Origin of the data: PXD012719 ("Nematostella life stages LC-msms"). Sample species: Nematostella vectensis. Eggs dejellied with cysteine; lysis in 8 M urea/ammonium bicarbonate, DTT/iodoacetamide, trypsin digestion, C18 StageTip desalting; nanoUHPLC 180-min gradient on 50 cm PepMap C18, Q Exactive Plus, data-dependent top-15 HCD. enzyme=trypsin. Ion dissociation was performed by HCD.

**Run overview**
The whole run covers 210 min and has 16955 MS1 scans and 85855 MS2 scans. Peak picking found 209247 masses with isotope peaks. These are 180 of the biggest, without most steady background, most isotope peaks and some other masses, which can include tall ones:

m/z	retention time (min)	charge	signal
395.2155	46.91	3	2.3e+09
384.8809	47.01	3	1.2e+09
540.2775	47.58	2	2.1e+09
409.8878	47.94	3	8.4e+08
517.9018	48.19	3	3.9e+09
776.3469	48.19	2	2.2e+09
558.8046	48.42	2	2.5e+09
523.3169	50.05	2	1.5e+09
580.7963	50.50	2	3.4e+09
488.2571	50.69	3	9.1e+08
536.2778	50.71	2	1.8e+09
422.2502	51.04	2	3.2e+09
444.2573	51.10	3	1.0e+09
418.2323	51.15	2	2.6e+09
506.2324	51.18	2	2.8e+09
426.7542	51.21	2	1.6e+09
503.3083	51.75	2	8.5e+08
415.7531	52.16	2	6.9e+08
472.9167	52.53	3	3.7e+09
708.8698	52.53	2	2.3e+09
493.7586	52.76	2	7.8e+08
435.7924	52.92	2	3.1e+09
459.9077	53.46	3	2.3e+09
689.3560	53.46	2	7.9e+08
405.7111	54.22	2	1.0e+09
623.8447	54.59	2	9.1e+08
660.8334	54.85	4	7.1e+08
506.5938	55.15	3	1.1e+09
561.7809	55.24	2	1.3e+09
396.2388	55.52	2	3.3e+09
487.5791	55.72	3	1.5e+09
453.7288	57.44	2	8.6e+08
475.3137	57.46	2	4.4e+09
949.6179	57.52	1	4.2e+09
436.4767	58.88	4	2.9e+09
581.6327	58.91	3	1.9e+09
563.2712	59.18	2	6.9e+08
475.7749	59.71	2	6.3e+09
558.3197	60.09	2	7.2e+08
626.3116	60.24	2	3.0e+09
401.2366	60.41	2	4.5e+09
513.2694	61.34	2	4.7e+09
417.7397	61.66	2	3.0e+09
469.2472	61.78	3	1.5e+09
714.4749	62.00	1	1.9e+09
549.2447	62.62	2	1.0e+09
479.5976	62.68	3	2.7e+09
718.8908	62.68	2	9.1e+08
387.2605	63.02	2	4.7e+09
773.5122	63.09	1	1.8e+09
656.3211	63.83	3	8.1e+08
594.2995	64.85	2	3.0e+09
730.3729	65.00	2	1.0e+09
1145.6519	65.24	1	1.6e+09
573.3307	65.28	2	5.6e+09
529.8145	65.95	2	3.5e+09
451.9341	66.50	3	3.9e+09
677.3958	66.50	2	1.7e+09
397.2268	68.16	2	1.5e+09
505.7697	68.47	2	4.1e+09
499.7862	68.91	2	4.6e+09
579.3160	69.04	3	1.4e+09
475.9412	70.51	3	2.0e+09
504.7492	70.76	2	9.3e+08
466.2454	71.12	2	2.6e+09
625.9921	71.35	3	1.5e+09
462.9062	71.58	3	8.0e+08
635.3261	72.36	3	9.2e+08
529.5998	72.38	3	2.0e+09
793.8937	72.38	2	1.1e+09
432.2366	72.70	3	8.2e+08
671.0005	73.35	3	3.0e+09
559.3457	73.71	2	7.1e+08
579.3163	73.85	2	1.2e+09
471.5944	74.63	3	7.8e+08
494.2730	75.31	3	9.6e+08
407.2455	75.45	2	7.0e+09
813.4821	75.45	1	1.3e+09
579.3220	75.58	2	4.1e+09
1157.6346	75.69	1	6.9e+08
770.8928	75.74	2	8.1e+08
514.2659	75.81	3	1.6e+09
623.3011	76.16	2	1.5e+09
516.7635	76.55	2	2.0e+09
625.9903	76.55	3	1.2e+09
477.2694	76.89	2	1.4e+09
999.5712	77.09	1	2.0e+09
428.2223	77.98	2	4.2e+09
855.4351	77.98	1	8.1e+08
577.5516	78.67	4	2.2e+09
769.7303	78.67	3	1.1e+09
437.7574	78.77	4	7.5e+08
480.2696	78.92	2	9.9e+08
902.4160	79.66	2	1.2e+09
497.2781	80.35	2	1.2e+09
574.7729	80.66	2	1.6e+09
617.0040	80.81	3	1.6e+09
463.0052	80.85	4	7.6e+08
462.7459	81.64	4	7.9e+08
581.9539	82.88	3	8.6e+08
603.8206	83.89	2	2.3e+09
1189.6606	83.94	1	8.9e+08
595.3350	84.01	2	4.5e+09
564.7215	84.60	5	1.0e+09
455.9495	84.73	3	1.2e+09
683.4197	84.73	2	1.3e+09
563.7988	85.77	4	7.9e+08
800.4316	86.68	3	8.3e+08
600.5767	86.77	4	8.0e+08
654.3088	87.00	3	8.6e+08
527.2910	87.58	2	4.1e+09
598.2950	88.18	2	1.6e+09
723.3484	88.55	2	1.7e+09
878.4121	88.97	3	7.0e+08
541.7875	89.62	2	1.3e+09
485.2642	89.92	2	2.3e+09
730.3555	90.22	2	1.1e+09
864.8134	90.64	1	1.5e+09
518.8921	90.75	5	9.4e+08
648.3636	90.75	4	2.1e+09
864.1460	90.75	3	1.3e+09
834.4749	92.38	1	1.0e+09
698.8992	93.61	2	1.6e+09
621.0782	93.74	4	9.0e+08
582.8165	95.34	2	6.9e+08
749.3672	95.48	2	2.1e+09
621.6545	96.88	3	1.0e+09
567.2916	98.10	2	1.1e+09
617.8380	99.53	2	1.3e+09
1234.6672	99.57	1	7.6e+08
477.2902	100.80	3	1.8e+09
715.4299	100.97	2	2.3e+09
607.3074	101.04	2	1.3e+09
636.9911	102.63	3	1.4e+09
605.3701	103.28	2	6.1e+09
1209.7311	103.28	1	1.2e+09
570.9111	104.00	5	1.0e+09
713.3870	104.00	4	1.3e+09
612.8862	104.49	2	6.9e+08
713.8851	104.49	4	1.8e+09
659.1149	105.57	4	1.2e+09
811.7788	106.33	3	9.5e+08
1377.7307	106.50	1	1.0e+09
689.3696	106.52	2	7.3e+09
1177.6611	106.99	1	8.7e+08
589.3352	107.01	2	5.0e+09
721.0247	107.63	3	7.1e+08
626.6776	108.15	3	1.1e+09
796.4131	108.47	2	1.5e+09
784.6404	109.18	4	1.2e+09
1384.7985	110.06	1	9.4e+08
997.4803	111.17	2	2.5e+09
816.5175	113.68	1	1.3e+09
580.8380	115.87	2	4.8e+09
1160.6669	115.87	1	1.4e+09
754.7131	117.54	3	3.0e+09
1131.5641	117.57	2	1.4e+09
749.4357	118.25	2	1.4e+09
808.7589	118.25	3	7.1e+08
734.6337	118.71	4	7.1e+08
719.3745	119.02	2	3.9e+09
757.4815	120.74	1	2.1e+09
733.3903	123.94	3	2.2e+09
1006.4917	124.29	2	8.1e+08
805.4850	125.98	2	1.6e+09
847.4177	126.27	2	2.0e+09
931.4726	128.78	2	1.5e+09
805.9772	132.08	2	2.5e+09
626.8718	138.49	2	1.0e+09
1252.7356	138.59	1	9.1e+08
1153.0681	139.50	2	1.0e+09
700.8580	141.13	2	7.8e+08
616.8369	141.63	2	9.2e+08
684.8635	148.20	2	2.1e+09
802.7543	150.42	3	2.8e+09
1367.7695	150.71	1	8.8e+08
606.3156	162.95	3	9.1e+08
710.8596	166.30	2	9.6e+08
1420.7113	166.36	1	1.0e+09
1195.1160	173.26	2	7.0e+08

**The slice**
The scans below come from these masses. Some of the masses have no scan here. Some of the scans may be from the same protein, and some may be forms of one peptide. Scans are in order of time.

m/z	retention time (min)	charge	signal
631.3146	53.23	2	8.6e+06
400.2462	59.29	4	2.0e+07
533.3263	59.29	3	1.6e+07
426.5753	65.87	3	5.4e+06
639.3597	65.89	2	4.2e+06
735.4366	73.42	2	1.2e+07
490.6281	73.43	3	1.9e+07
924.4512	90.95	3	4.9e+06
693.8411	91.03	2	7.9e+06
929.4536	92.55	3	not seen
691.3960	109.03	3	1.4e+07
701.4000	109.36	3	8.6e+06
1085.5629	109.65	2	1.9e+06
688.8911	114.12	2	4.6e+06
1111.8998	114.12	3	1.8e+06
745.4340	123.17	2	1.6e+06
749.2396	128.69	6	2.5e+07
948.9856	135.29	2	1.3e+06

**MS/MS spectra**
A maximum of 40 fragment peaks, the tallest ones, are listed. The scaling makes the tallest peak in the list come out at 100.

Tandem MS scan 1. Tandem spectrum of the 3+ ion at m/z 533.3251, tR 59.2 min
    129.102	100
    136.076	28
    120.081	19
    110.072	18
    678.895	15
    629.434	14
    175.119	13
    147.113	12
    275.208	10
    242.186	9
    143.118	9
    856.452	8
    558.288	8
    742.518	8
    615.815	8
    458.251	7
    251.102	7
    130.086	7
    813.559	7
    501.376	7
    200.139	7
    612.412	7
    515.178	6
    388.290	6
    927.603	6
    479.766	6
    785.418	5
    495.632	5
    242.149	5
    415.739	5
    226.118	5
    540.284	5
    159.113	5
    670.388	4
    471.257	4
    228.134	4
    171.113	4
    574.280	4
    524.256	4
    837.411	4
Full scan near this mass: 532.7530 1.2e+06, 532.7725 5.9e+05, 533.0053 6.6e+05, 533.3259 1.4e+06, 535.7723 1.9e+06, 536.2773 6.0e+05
Candidate peptides:
1. LKGSGDLNAIQIIKK, secure
Fragment annotation:
129.10 y1-H2O
130.09 y1-NH3
147.11 y1
242.19 b2
275.21 y2
388.29 y3
495.63 y14+++
501.38 y4
558.29 b6
612.41 y5-NH3
629.43 y5
670.39 y13-NH3++
678.90 y13++
742.52 y6
785.42 b8
813.56 y7
856.45 b9
927.60 y8

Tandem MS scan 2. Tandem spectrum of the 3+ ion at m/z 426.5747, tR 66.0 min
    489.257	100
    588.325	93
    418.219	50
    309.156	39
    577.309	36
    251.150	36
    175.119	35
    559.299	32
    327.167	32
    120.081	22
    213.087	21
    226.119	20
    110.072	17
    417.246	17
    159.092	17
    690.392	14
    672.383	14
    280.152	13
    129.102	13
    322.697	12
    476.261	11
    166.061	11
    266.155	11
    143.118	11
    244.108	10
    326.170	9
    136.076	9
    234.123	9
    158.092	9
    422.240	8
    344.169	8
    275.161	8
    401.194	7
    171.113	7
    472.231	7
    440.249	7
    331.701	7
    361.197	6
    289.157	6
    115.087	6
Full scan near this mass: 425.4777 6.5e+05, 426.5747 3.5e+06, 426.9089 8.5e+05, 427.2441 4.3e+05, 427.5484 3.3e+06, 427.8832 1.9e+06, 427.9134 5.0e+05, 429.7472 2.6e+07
Candidate peptides:
1. IHPQTIVAGWR, secure
Fragment annotation:
110.07 H immonium
143.12 int. VA-CO
158.09 y1-NH3
159.09 W immonium
171.11 int. VA
175.12 y1
226.12 int. PQ
244.11 int. GW
251.15 b2
280.15 b5-H2O++
289.16 b5++
309.16 int. PQT-H2O
327.17 int. PQT
344.17 y2-NH3
361.20 y2
401.19 y3-NH3
418.22 y3
422.24 b8-NH3++
440.25 int. PQTI
472.23 y4-NH3
476.26 b4
489.26 y4
559.30 b5-H2O
577.31 b5
588.33 y5
672.38 b6-H2O
690.39 b6

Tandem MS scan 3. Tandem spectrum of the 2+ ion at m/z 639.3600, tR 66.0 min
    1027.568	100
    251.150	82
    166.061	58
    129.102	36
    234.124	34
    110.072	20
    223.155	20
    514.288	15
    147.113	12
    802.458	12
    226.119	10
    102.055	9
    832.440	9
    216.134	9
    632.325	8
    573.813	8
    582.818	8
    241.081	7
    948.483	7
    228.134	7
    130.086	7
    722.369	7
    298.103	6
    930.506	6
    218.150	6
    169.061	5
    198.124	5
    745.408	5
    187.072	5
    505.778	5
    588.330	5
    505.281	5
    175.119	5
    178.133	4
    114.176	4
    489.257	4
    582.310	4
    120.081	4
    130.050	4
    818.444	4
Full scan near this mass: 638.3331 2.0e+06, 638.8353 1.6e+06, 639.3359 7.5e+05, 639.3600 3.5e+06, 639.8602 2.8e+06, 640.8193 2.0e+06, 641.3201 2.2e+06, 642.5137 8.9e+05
Same neutral mass as scan 2, in a different charge state and at about the same time. The peaks in common include scan 2's b2, y1, y4 and y5.
Candidate peptides:
1. IHPQTIVAGWR, secure
Fragment annotation:
110.07 H immonium
175.12 y1
198.12 int. PQ-CO
223.16 a2
226.12 int. PQ
228.13 int. VAG
251.15 b2
489.26 y4
505.28 y9-H2O++
505.78 y9-NH3++
514.29 y9++
573.81 y10-H2O++
582.82 y10++
588.33 y5
802.46 y7
1027.57 y9

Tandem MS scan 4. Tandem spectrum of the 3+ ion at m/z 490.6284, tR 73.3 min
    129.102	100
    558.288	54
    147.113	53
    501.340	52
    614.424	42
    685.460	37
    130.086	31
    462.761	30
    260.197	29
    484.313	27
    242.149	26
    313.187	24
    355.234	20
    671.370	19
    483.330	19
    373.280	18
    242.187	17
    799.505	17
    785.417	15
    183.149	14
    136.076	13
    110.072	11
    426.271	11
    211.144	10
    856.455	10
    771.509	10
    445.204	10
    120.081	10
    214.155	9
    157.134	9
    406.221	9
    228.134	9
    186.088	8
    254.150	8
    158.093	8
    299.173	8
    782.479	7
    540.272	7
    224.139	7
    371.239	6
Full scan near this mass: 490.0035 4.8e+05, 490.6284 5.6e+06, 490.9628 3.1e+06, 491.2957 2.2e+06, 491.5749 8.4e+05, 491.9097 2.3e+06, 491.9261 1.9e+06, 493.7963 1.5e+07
Against scan 1, this peptide measures about 128.09 Da lighter. Shared peaks include scan 1's b2, b6, b8, b9 and y1. Moved by the same mass: scan 1's y3 to 260.20 (y2 here), y4 to 373.28 (y3 here), y5 to 501.34 (y4 here), y6 to 614.42 (y5 here), y7 to 685.46 (y6 here).
Candidate peptides:
1. LKGSGDLNAIQIIK, secure
Fragment annotation:
129.10 y1-H2O
130.09 y1-NH3
147.11 y1
158.09 int. NA-CO
186.09 int. NA
214.16 int. IQ-CO
228.13 int. LN
242.15 int. IQ
242.19 b2
260.20 y2
299.17 int. LNA
313.19 int. AIQ
355.23 int. IQI
373.28 y3
426.27 int. AIQI
483.33 y4-H2O
484.31 y4-NH3
501.34 y4
558.29 b6
614.42 y5
671.37 b7
685.46 y6
782.48 y7-NH3
785.42 b8
799.51 y7
856.46 b9

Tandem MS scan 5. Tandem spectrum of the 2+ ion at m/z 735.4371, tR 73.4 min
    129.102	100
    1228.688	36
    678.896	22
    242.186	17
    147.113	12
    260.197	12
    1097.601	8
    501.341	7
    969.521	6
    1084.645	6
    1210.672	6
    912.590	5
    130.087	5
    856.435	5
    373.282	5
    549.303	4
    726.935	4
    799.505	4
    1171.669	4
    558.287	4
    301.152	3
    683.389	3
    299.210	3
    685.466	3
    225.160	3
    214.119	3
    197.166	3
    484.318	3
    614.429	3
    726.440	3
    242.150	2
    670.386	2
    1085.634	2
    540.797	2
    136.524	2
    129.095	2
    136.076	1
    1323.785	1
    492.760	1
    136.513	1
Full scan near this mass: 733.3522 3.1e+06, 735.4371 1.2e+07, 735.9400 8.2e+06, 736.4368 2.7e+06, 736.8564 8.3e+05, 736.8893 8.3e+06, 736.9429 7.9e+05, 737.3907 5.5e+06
The same neutral mass as scan 4, at another charge and at about the same time. The peaks in common include scan 4's b6, y1, y2, y3, y4, y5, y6 and y7.
Candidate peptides:
1. LKGSGDLNAIQIIK, secure
Fragment annotation:
129.10 y1-H2O
130.09 y1-NH3
147.11 y1
225.16 b2-NH3
242.15 int. IQ
242.19 b2
260.20 y2
299.21 b3
373.28 y3
484.32 y4-NH3
501.34 y4
540.80 b11-NH3++
549.30 b11++
558.29 b6
614.43 y5
670.39 y13-NH3++
678.90 y13++
685.47 y6
726.44 prec-H2O++
726.94 prec-NH3++
799.51 y7
912.59 y8
969.52 b10
1084.65 y10
1097.60 b11
1171.67 y11
1210.67 b12
1228.69 y12
1323.79 b13

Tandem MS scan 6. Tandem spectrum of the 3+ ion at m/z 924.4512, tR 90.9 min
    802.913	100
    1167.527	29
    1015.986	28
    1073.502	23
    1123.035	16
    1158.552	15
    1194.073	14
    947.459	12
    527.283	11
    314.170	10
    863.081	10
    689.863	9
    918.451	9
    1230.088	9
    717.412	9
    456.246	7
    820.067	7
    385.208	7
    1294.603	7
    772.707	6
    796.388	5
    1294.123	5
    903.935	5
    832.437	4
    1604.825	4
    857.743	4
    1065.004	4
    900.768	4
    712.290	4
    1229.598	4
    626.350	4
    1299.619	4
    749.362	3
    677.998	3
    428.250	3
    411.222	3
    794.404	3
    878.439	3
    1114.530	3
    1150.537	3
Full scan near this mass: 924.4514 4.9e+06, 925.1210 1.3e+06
Candidate peptides:
1. ALEAAAVDHSSDPEKFRDDLMNIAR, secure
Fragment annotation:
314.17 b3
385.21 b4
428.25 a5
456.25 b5
527.28 b6
626.35 b7
689.86 y11++
717.41 y6
794.40 y13-NH3++
802.91 y13++
820.07 y22+++
832.44 y7
863.08 y23+++
878.44 b9
900.77 y24+++
903.94 y15++
918.45 prec-H2O+++
947.46 y8
1015.99 y17++
1065.00 y18-NH3++
1073.50 y18++
1114.53 y19-NH3++
1123.04 y19++
1158.55 y20++
1167.53 b12
1194.07 y21++
1229.60 y22++
1230.09 y22++ 13C
1294.12 y23++
1604.83 y13

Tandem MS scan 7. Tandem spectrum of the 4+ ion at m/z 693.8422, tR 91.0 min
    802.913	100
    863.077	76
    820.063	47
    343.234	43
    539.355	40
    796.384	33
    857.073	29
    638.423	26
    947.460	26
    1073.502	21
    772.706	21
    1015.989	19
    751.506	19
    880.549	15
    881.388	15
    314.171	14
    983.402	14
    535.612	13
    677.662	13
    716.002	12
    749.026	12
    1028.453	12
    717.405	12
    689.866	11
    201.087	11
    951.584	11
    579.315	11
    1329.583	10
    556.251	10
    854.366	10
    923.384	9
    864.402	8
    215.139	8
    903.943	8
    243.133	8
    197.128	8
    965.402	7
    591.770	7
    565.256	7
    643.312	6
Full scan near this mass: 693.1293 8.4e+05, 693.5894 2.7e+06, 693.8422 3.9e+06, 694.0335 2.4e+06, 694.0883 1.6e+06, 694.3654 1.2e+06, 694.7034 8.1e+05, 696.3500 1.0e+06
Candidate peptides:
1. ALEAAAVDHSSDPEKFRDDLMNIAR with an M+1 precursor, secure
Fragment annotation:
201.09 int. EA
215.14 int. LE-CO
243.13 int. LE
314.17 b3
535.61 y13+++
677.66 y17+++
689.87 y11++
716.00 y18+++
717.41 y6
749.03 y19+++
772.71 y20+++
796.38 y21+++
802.91 y13++
820.06 y22+++
863.08 y23+++
903.94 y15++
947.46 y8
1015.99 y17++
1073.50 y18++

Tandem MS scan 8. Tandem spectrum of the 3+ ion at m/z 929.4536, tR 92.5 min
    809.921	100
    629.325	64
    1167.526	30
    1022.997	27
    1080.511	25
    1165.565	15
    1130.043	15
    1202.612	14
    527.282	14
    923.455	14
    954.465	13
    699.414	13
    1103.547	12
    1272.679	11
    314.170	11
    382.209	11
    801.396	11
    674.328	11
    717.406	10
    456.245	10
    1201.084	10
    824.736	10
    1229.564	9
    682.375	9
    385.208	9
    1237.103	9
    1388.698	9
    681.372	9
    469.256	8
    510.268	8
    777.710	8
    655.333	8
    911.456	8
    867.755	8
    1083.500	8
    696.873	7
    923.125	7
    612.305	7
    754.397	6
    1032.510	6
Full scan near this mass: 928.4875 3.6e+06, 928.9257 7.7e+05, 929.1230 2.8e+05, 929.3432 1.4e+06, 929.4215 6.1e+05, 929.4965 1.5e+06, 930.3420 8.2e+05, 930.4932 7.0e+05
Candidate peptides:
1. ALEAAAVDHSSDPEKFREDLMNIAR with an M+1 precursor, probable
Fragment annotation:
314.17 b3
385.21 b4
456.25 b5
527.28 b6
696.87 y11++
717.41 y6
809.92 y13++
824.74 y22+++
867.76 y23+++
923.13 prec-H2O+++
923.46 prec-NH3+++
954.47 y16++
1023.00 y17++
1080.51 y18++
1130.04 y19++
1165.57 y20++
1167.53 b12
1201.08 y21++

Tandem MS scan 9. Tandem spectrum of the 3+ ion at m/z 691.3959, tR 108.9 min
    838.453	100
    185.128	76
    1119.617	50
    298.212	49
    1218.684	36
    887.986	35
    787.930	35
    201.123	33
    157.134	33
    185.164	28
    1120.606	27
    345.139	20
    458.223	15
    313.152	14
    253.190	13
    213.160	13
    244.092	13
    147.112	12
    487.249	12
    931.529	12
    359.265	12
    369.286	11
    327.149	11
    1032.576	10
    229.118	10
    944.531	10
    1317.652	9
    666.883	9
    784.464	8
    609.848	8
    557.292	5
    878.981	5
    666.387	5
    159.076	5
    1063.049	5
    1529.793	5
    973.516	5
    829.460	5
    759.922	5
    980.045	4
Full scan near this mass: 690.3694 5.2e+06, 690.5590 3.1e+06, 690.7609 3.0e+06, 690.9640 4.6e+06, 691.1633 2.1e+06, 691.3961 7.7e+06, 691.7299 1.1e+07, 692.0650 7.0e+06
Candidate peptides:
1. LALVTGGEIVSTFGRPDLVK, secure
Fragment annotation:
147.11 y1
157.13 a2
159.08 int. TG
185.13 b2
185.16 int. LV-CO
201.12 int. VT
213.16 int. LV
229.12 int. DL
244.09 int. GGE
298.21 b3
345.14 int. TGGE
359.27 y3
609.85 y11++
666.39 y12++
784.46 y7
787.93 y15++
838.45 y16++
878.98 y17-H2O++
887.99 y17++
931.53 y8
944.53 y18++
980.05 y19++
1032.58 y9
1119.62 y10
1218.68 y11

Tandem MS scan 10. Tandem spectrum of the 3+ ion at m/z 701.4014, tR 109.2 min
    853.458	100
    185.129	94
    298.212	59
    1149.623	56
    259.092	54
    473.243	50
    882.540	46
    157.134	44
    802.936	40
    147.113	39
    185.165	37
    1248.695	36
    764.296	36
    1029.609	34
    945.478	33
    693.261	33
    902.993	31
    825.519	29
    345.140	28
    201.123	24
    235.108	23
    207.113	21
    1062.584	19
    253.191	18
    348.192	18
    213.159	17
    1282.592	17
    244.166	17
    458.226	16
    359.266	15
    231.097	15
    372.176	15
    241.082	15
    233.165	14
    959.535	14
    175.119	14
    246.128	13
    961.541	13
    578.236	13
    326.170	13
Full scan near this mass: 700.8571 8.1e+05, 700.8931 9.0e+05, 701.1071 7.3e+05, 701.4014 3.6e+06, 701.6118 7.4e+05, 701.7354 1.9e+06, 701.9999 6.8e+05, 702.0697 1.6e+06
Candidate peptides:
1. LALVTGGEIVSTFSRPDLVK, secure
Fragment annotation:
147.11 y1
157.13 a2
185.13 b2
185.17 int. LV-CO
201.12 int. VT
207.11 int. FS-CO
213.16 int. LV
235.11 int. FS
298.21 b3
326.17 int. PDL
345.14 int. TGGE
359.27 y3
802.94 y15++
853.46 y16++
902.99 y17++
959.54 y18++
961.54 y8
1062.58 y9
1149.62 y10
1248.70 y11

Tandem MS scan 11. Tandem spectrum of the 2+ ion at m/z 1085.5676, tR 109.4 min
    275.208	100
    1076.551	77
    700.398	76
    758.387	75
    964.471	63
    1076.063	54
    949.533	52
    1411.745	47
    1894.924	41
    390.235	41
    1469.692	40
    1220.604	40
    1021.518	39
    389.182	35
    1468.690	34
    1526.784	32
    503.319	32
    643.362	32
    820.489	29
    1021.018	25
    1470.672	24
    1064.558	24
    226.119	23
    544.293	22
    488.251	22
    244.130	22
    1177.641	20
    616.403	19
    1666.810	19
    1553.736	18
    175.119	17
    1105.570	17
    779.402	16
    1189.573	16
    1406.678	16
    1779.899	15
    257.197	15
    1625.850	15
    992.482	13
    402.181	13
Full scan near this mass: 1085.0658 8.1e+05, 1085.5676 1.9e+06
Candidate peptides:
1. KLGGGMVDSFLDEGFLLDKK with an M+1 precursor, secure
Fragment annotation:
244.13 int. DK
257.20 y2-H2O
275.21 y2
390.24 y3
503.32 y4
544.29 b6
616.40 y5
643.36 b7
758.39 b8
820.49 y7
949.53 y8
964.47 y18++
992.48 b10
1021.02 y19++
1021.52 y19++ 13C
1064.56 y9
1076.06 prec-H2O++
1076.55 prec-NH3++
1105.57 b11
1177.64 y10
1220.60 b12
1406.68 b14
1411.75 y12
1526.78 y13
1553.74 b15
1625.85 y14
1666.81 b16
1779.90 b17
1894.92 b18

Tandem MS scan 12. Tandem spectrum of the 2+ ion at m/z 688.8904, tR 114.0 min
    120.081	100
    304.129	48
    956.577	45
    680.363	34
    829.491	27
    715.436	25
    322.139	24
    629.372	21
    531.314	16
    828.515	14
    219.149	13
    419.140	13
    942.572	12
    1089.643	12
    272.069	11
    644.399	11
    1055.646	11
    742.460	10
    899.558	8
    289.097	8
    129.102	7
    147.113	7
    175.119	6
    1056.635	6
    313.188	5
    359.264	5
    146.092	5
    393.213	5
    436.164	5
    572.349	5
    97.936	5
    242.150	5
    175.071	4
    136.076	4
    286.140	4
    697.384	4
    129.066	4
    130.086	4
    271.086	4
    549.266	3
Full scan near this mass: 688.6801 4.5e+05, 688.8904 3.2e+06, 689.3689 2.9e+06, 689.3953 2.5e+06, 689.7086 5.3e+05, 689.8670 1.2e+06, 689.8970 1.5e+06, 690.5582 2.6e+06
Candidate peptides:
1. SSFVGAIAIGDLVK, secure
Fragment annotation:
120.08 F immonium
129.07 int. GA
129.10 y1-H2O
130.09 y1-NH3
147.11 y1
175.07 b2
242.15 int. GAI
286.14 int. IGD
304.13 b3-H2O
313.19 int. GAIA
322.14 b3
359.26 y3
531.31 y5
549.27 b6
644.40 y6
715.44 y7
828.52 y8
899.56 y9
956.58 y10
1055.65 y11

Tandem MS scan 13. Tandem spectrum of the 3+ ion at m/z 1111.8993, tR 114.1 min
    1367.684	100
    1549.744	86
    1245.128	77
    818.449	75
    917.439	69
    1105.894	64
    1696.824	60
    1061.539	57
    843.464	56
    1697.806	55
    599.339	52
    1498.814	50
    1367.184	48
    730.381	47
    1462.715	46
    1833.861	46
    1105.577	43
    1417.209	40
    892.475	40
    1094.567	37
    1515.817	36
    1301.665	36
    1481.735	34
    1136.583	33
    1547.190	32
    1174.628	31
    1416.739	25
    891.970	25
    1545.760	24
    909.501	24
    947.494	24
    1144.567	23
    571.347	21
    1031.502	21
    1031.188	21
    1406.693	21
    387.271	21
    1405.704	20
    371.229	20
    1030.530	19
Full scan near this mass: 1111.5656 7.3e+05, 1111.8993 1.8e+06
Candidate peptides:
1. KIEEVMIGEDKLIHFSGC(cam)ALNEAC(cam)TVVIR with an M+2 precursor, secure
Fragment annotation:
371.23 b3
387.27 y3
571.35 a5
599.34 b5
730.38 b6
818.45 y7
843.46 b7
891.97 b15++
892.48 b15++ 13C
917.44 y16++
947.49 y8
1030.53 y18++
1061.54 y9
1094.57 y19++
1105.58 prec-NH3+++
1144.57 b10
1174.63 y10
1245.13 y22++
1301.67 y23++
1367.18 y24++
1367.68 y24++ 13C
1405.70 y12
1416.74 y25++
1462.72 y13
1498.81 b13
1545.76 y27++
1549.74 y14
1696.82 y15
1833.86 y16

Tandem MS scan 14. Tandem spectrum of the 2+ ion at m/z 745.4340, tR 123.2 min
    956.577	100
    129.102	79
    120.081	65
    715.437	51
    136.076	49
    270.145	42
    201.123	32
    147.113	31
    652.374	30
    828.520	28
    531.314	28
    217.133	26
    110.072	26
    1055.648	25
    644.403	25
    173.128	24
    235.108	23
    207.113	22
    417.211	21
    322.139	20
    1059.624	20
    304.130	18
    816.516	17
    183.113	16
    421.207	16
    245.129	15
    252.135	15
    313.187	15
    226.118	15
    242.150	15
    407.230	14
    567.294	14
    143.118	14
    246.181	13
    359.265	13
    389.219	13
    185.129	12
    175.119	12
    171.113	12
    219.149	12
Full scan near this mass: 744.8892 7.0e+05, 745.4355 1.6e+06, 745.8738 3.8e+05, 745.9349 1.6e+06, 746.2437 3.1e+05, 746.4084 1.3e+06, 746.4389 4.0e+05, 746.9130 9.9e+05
Relative to scan 12, this peptide measures about 113.09 Da heavier. Recurring here: scan 12's y1, y3, y5, y6, y7, y8, y10 and y11.
Candidate peptides:
1. LSSFVGAIAIGDLVK, secure
Fragment annotation:
120.08 F immonium
129.10 y1-H2O
143.12 int. IG-CO
147.11 y1
171.11 int. IG
173.13 a2
183.11 b2-H2O
185.13 int. AI
201.12 b2
207.11 int. SF-CO
235.11 int. SF
242.15 int. GAI
246.18 y2
270.15 b3-H2O
304.13 int. SSF-H2O
313.19 int. GAIA
322.14 int. SSF
359.27 y3
417.21 b4-H2O
421.21 int. SSFV
531.31 y5
644.40 y6
715.44 y7
828.52 y8
956.58 y10
1055.65 y11

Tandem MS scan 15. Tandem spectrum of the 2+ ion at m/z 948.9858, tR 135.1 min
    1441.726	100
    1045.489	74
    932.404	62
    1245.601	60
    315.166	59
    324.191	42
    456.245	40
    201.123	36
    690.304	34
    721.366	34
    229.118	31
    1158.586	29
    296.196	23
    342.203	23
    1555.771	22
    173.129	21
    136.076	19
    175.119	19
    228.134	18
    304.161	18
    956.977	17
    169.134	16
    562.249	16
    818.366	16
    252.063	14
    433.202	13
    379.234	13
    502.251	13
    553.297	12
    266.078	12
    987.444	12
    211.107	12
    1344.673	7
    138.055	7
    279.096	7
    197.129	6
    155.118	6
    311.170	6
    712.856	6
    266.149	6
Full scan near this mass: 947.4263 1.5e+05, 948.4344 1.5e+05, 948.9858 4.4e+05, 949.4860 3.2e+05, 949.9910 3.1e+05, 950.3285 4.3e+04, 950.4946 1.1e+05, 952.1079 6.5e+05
Candidate peptides:
1. (ac)-VSLNPVSILNQGAEEER, secure
Fragment annotation:
169.13 int. PV-CO
175.12 y1
197.13 int. PV
201.12 a2
211.11 b2-H2O
228.13 int. LN
229.12 b2
304.16 y2
311.17 int. NPV
315.17 int. SLN
324.19 b3-H2O
342.20 b3
433.20 y3
456.25 b4
553.30 b5
562.25 y4
690.30 y6
712.86 y13-NH3++
721.37 y13++
818.37 y7
932.40 y8
1045.49 y9
1245.60 y11
1344.67 y12
1441.73 y13
1555.77 y14

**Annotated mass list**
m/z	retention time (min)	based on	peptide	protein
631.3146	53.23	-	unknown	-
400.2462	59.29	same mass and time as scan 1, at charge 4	LKGSGDLNAIQIIKK	T-complex protein 1 subunit beta (A7SMT1)
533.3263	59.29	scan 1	LKGSGDLNAIQIIKK	T-complex protein 1 subunit beta (A7SMT1)
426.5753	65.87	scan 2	IHPQTIVAGWR	T-complex protein 1 subunit beta (A7SMT1)
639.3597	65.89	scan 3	IHPQTIVAGWR	T-complex protein 1 subunit beta (A7SMT1)
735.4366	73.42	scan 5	LKGSGDLNAIQIIK	T-complex protein 1 subunit beta (A7SMT1)
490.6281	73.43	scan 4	LKGSGDLNAIQIIK	T-complex protein 1 subunit beta (A7SMT1)
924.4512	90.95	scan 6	ALEAAAVDHSSDPEKFRDDLMNIAR	a variant or close relative of T-complex protein 1 subunit beta (A7SMT1)
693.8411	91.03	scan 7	ALEAAAVDHSSDPEKFRDDLMNIAR with an M+1 precursor	a variant or close relative of T-complex protein 1 subunit beta (A7SMT1)
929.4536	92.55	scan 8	ALEAAAVDHSSDPEKFREDLMNIAR with an M+1 precursor	T-complex protein 1 subunit beta (A7SMT1)
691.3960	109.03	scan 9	LALVTGGEIVSTFGRPDLVK	T-complex protein 1 subunit beta (A7SMT1)
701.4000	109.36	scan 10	LALVTGGEIVSTFSRPDLVK	a variant or close relative of T-complex protein 1 subunit beta (A7SMT1)
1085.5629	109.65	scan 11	KLGGGMVDSFLDEGFLLDKK with an M+1 precursor	T-complex protein 1 subunit beta (A7SMT1)
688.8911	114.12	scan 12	SSFVGAIAIGDLVK	T-complex protein 1 subunit beta (A7SMT1)
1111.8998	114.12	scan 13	KIEEVMIGEDKLIHFSGC(cam)ALNEAC(cam)TVVIR with an M+2 precursor	T-complex protein 1 subunit beta (A7SMT1)
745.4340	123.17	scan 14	LSSFVGAIAIGDLVK	T-complex protein 1 subunit beta (A7SMT1)
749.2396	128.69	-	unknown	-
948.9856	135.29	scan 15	(ac)-VSLNPVSILNQGAEEER	T-complex protein 1 subunit beta (A7SMT1)

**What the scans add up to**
- Scans 1, 2, 3, 4, 5, 6, 7, 8, 9, 10, 11, 12, 13, 14 and 15: 12 peptides of T-complex protein 1 subunit beta (NEMVEDRAFT_v1g191440, A7SMT1) or of its close relatives.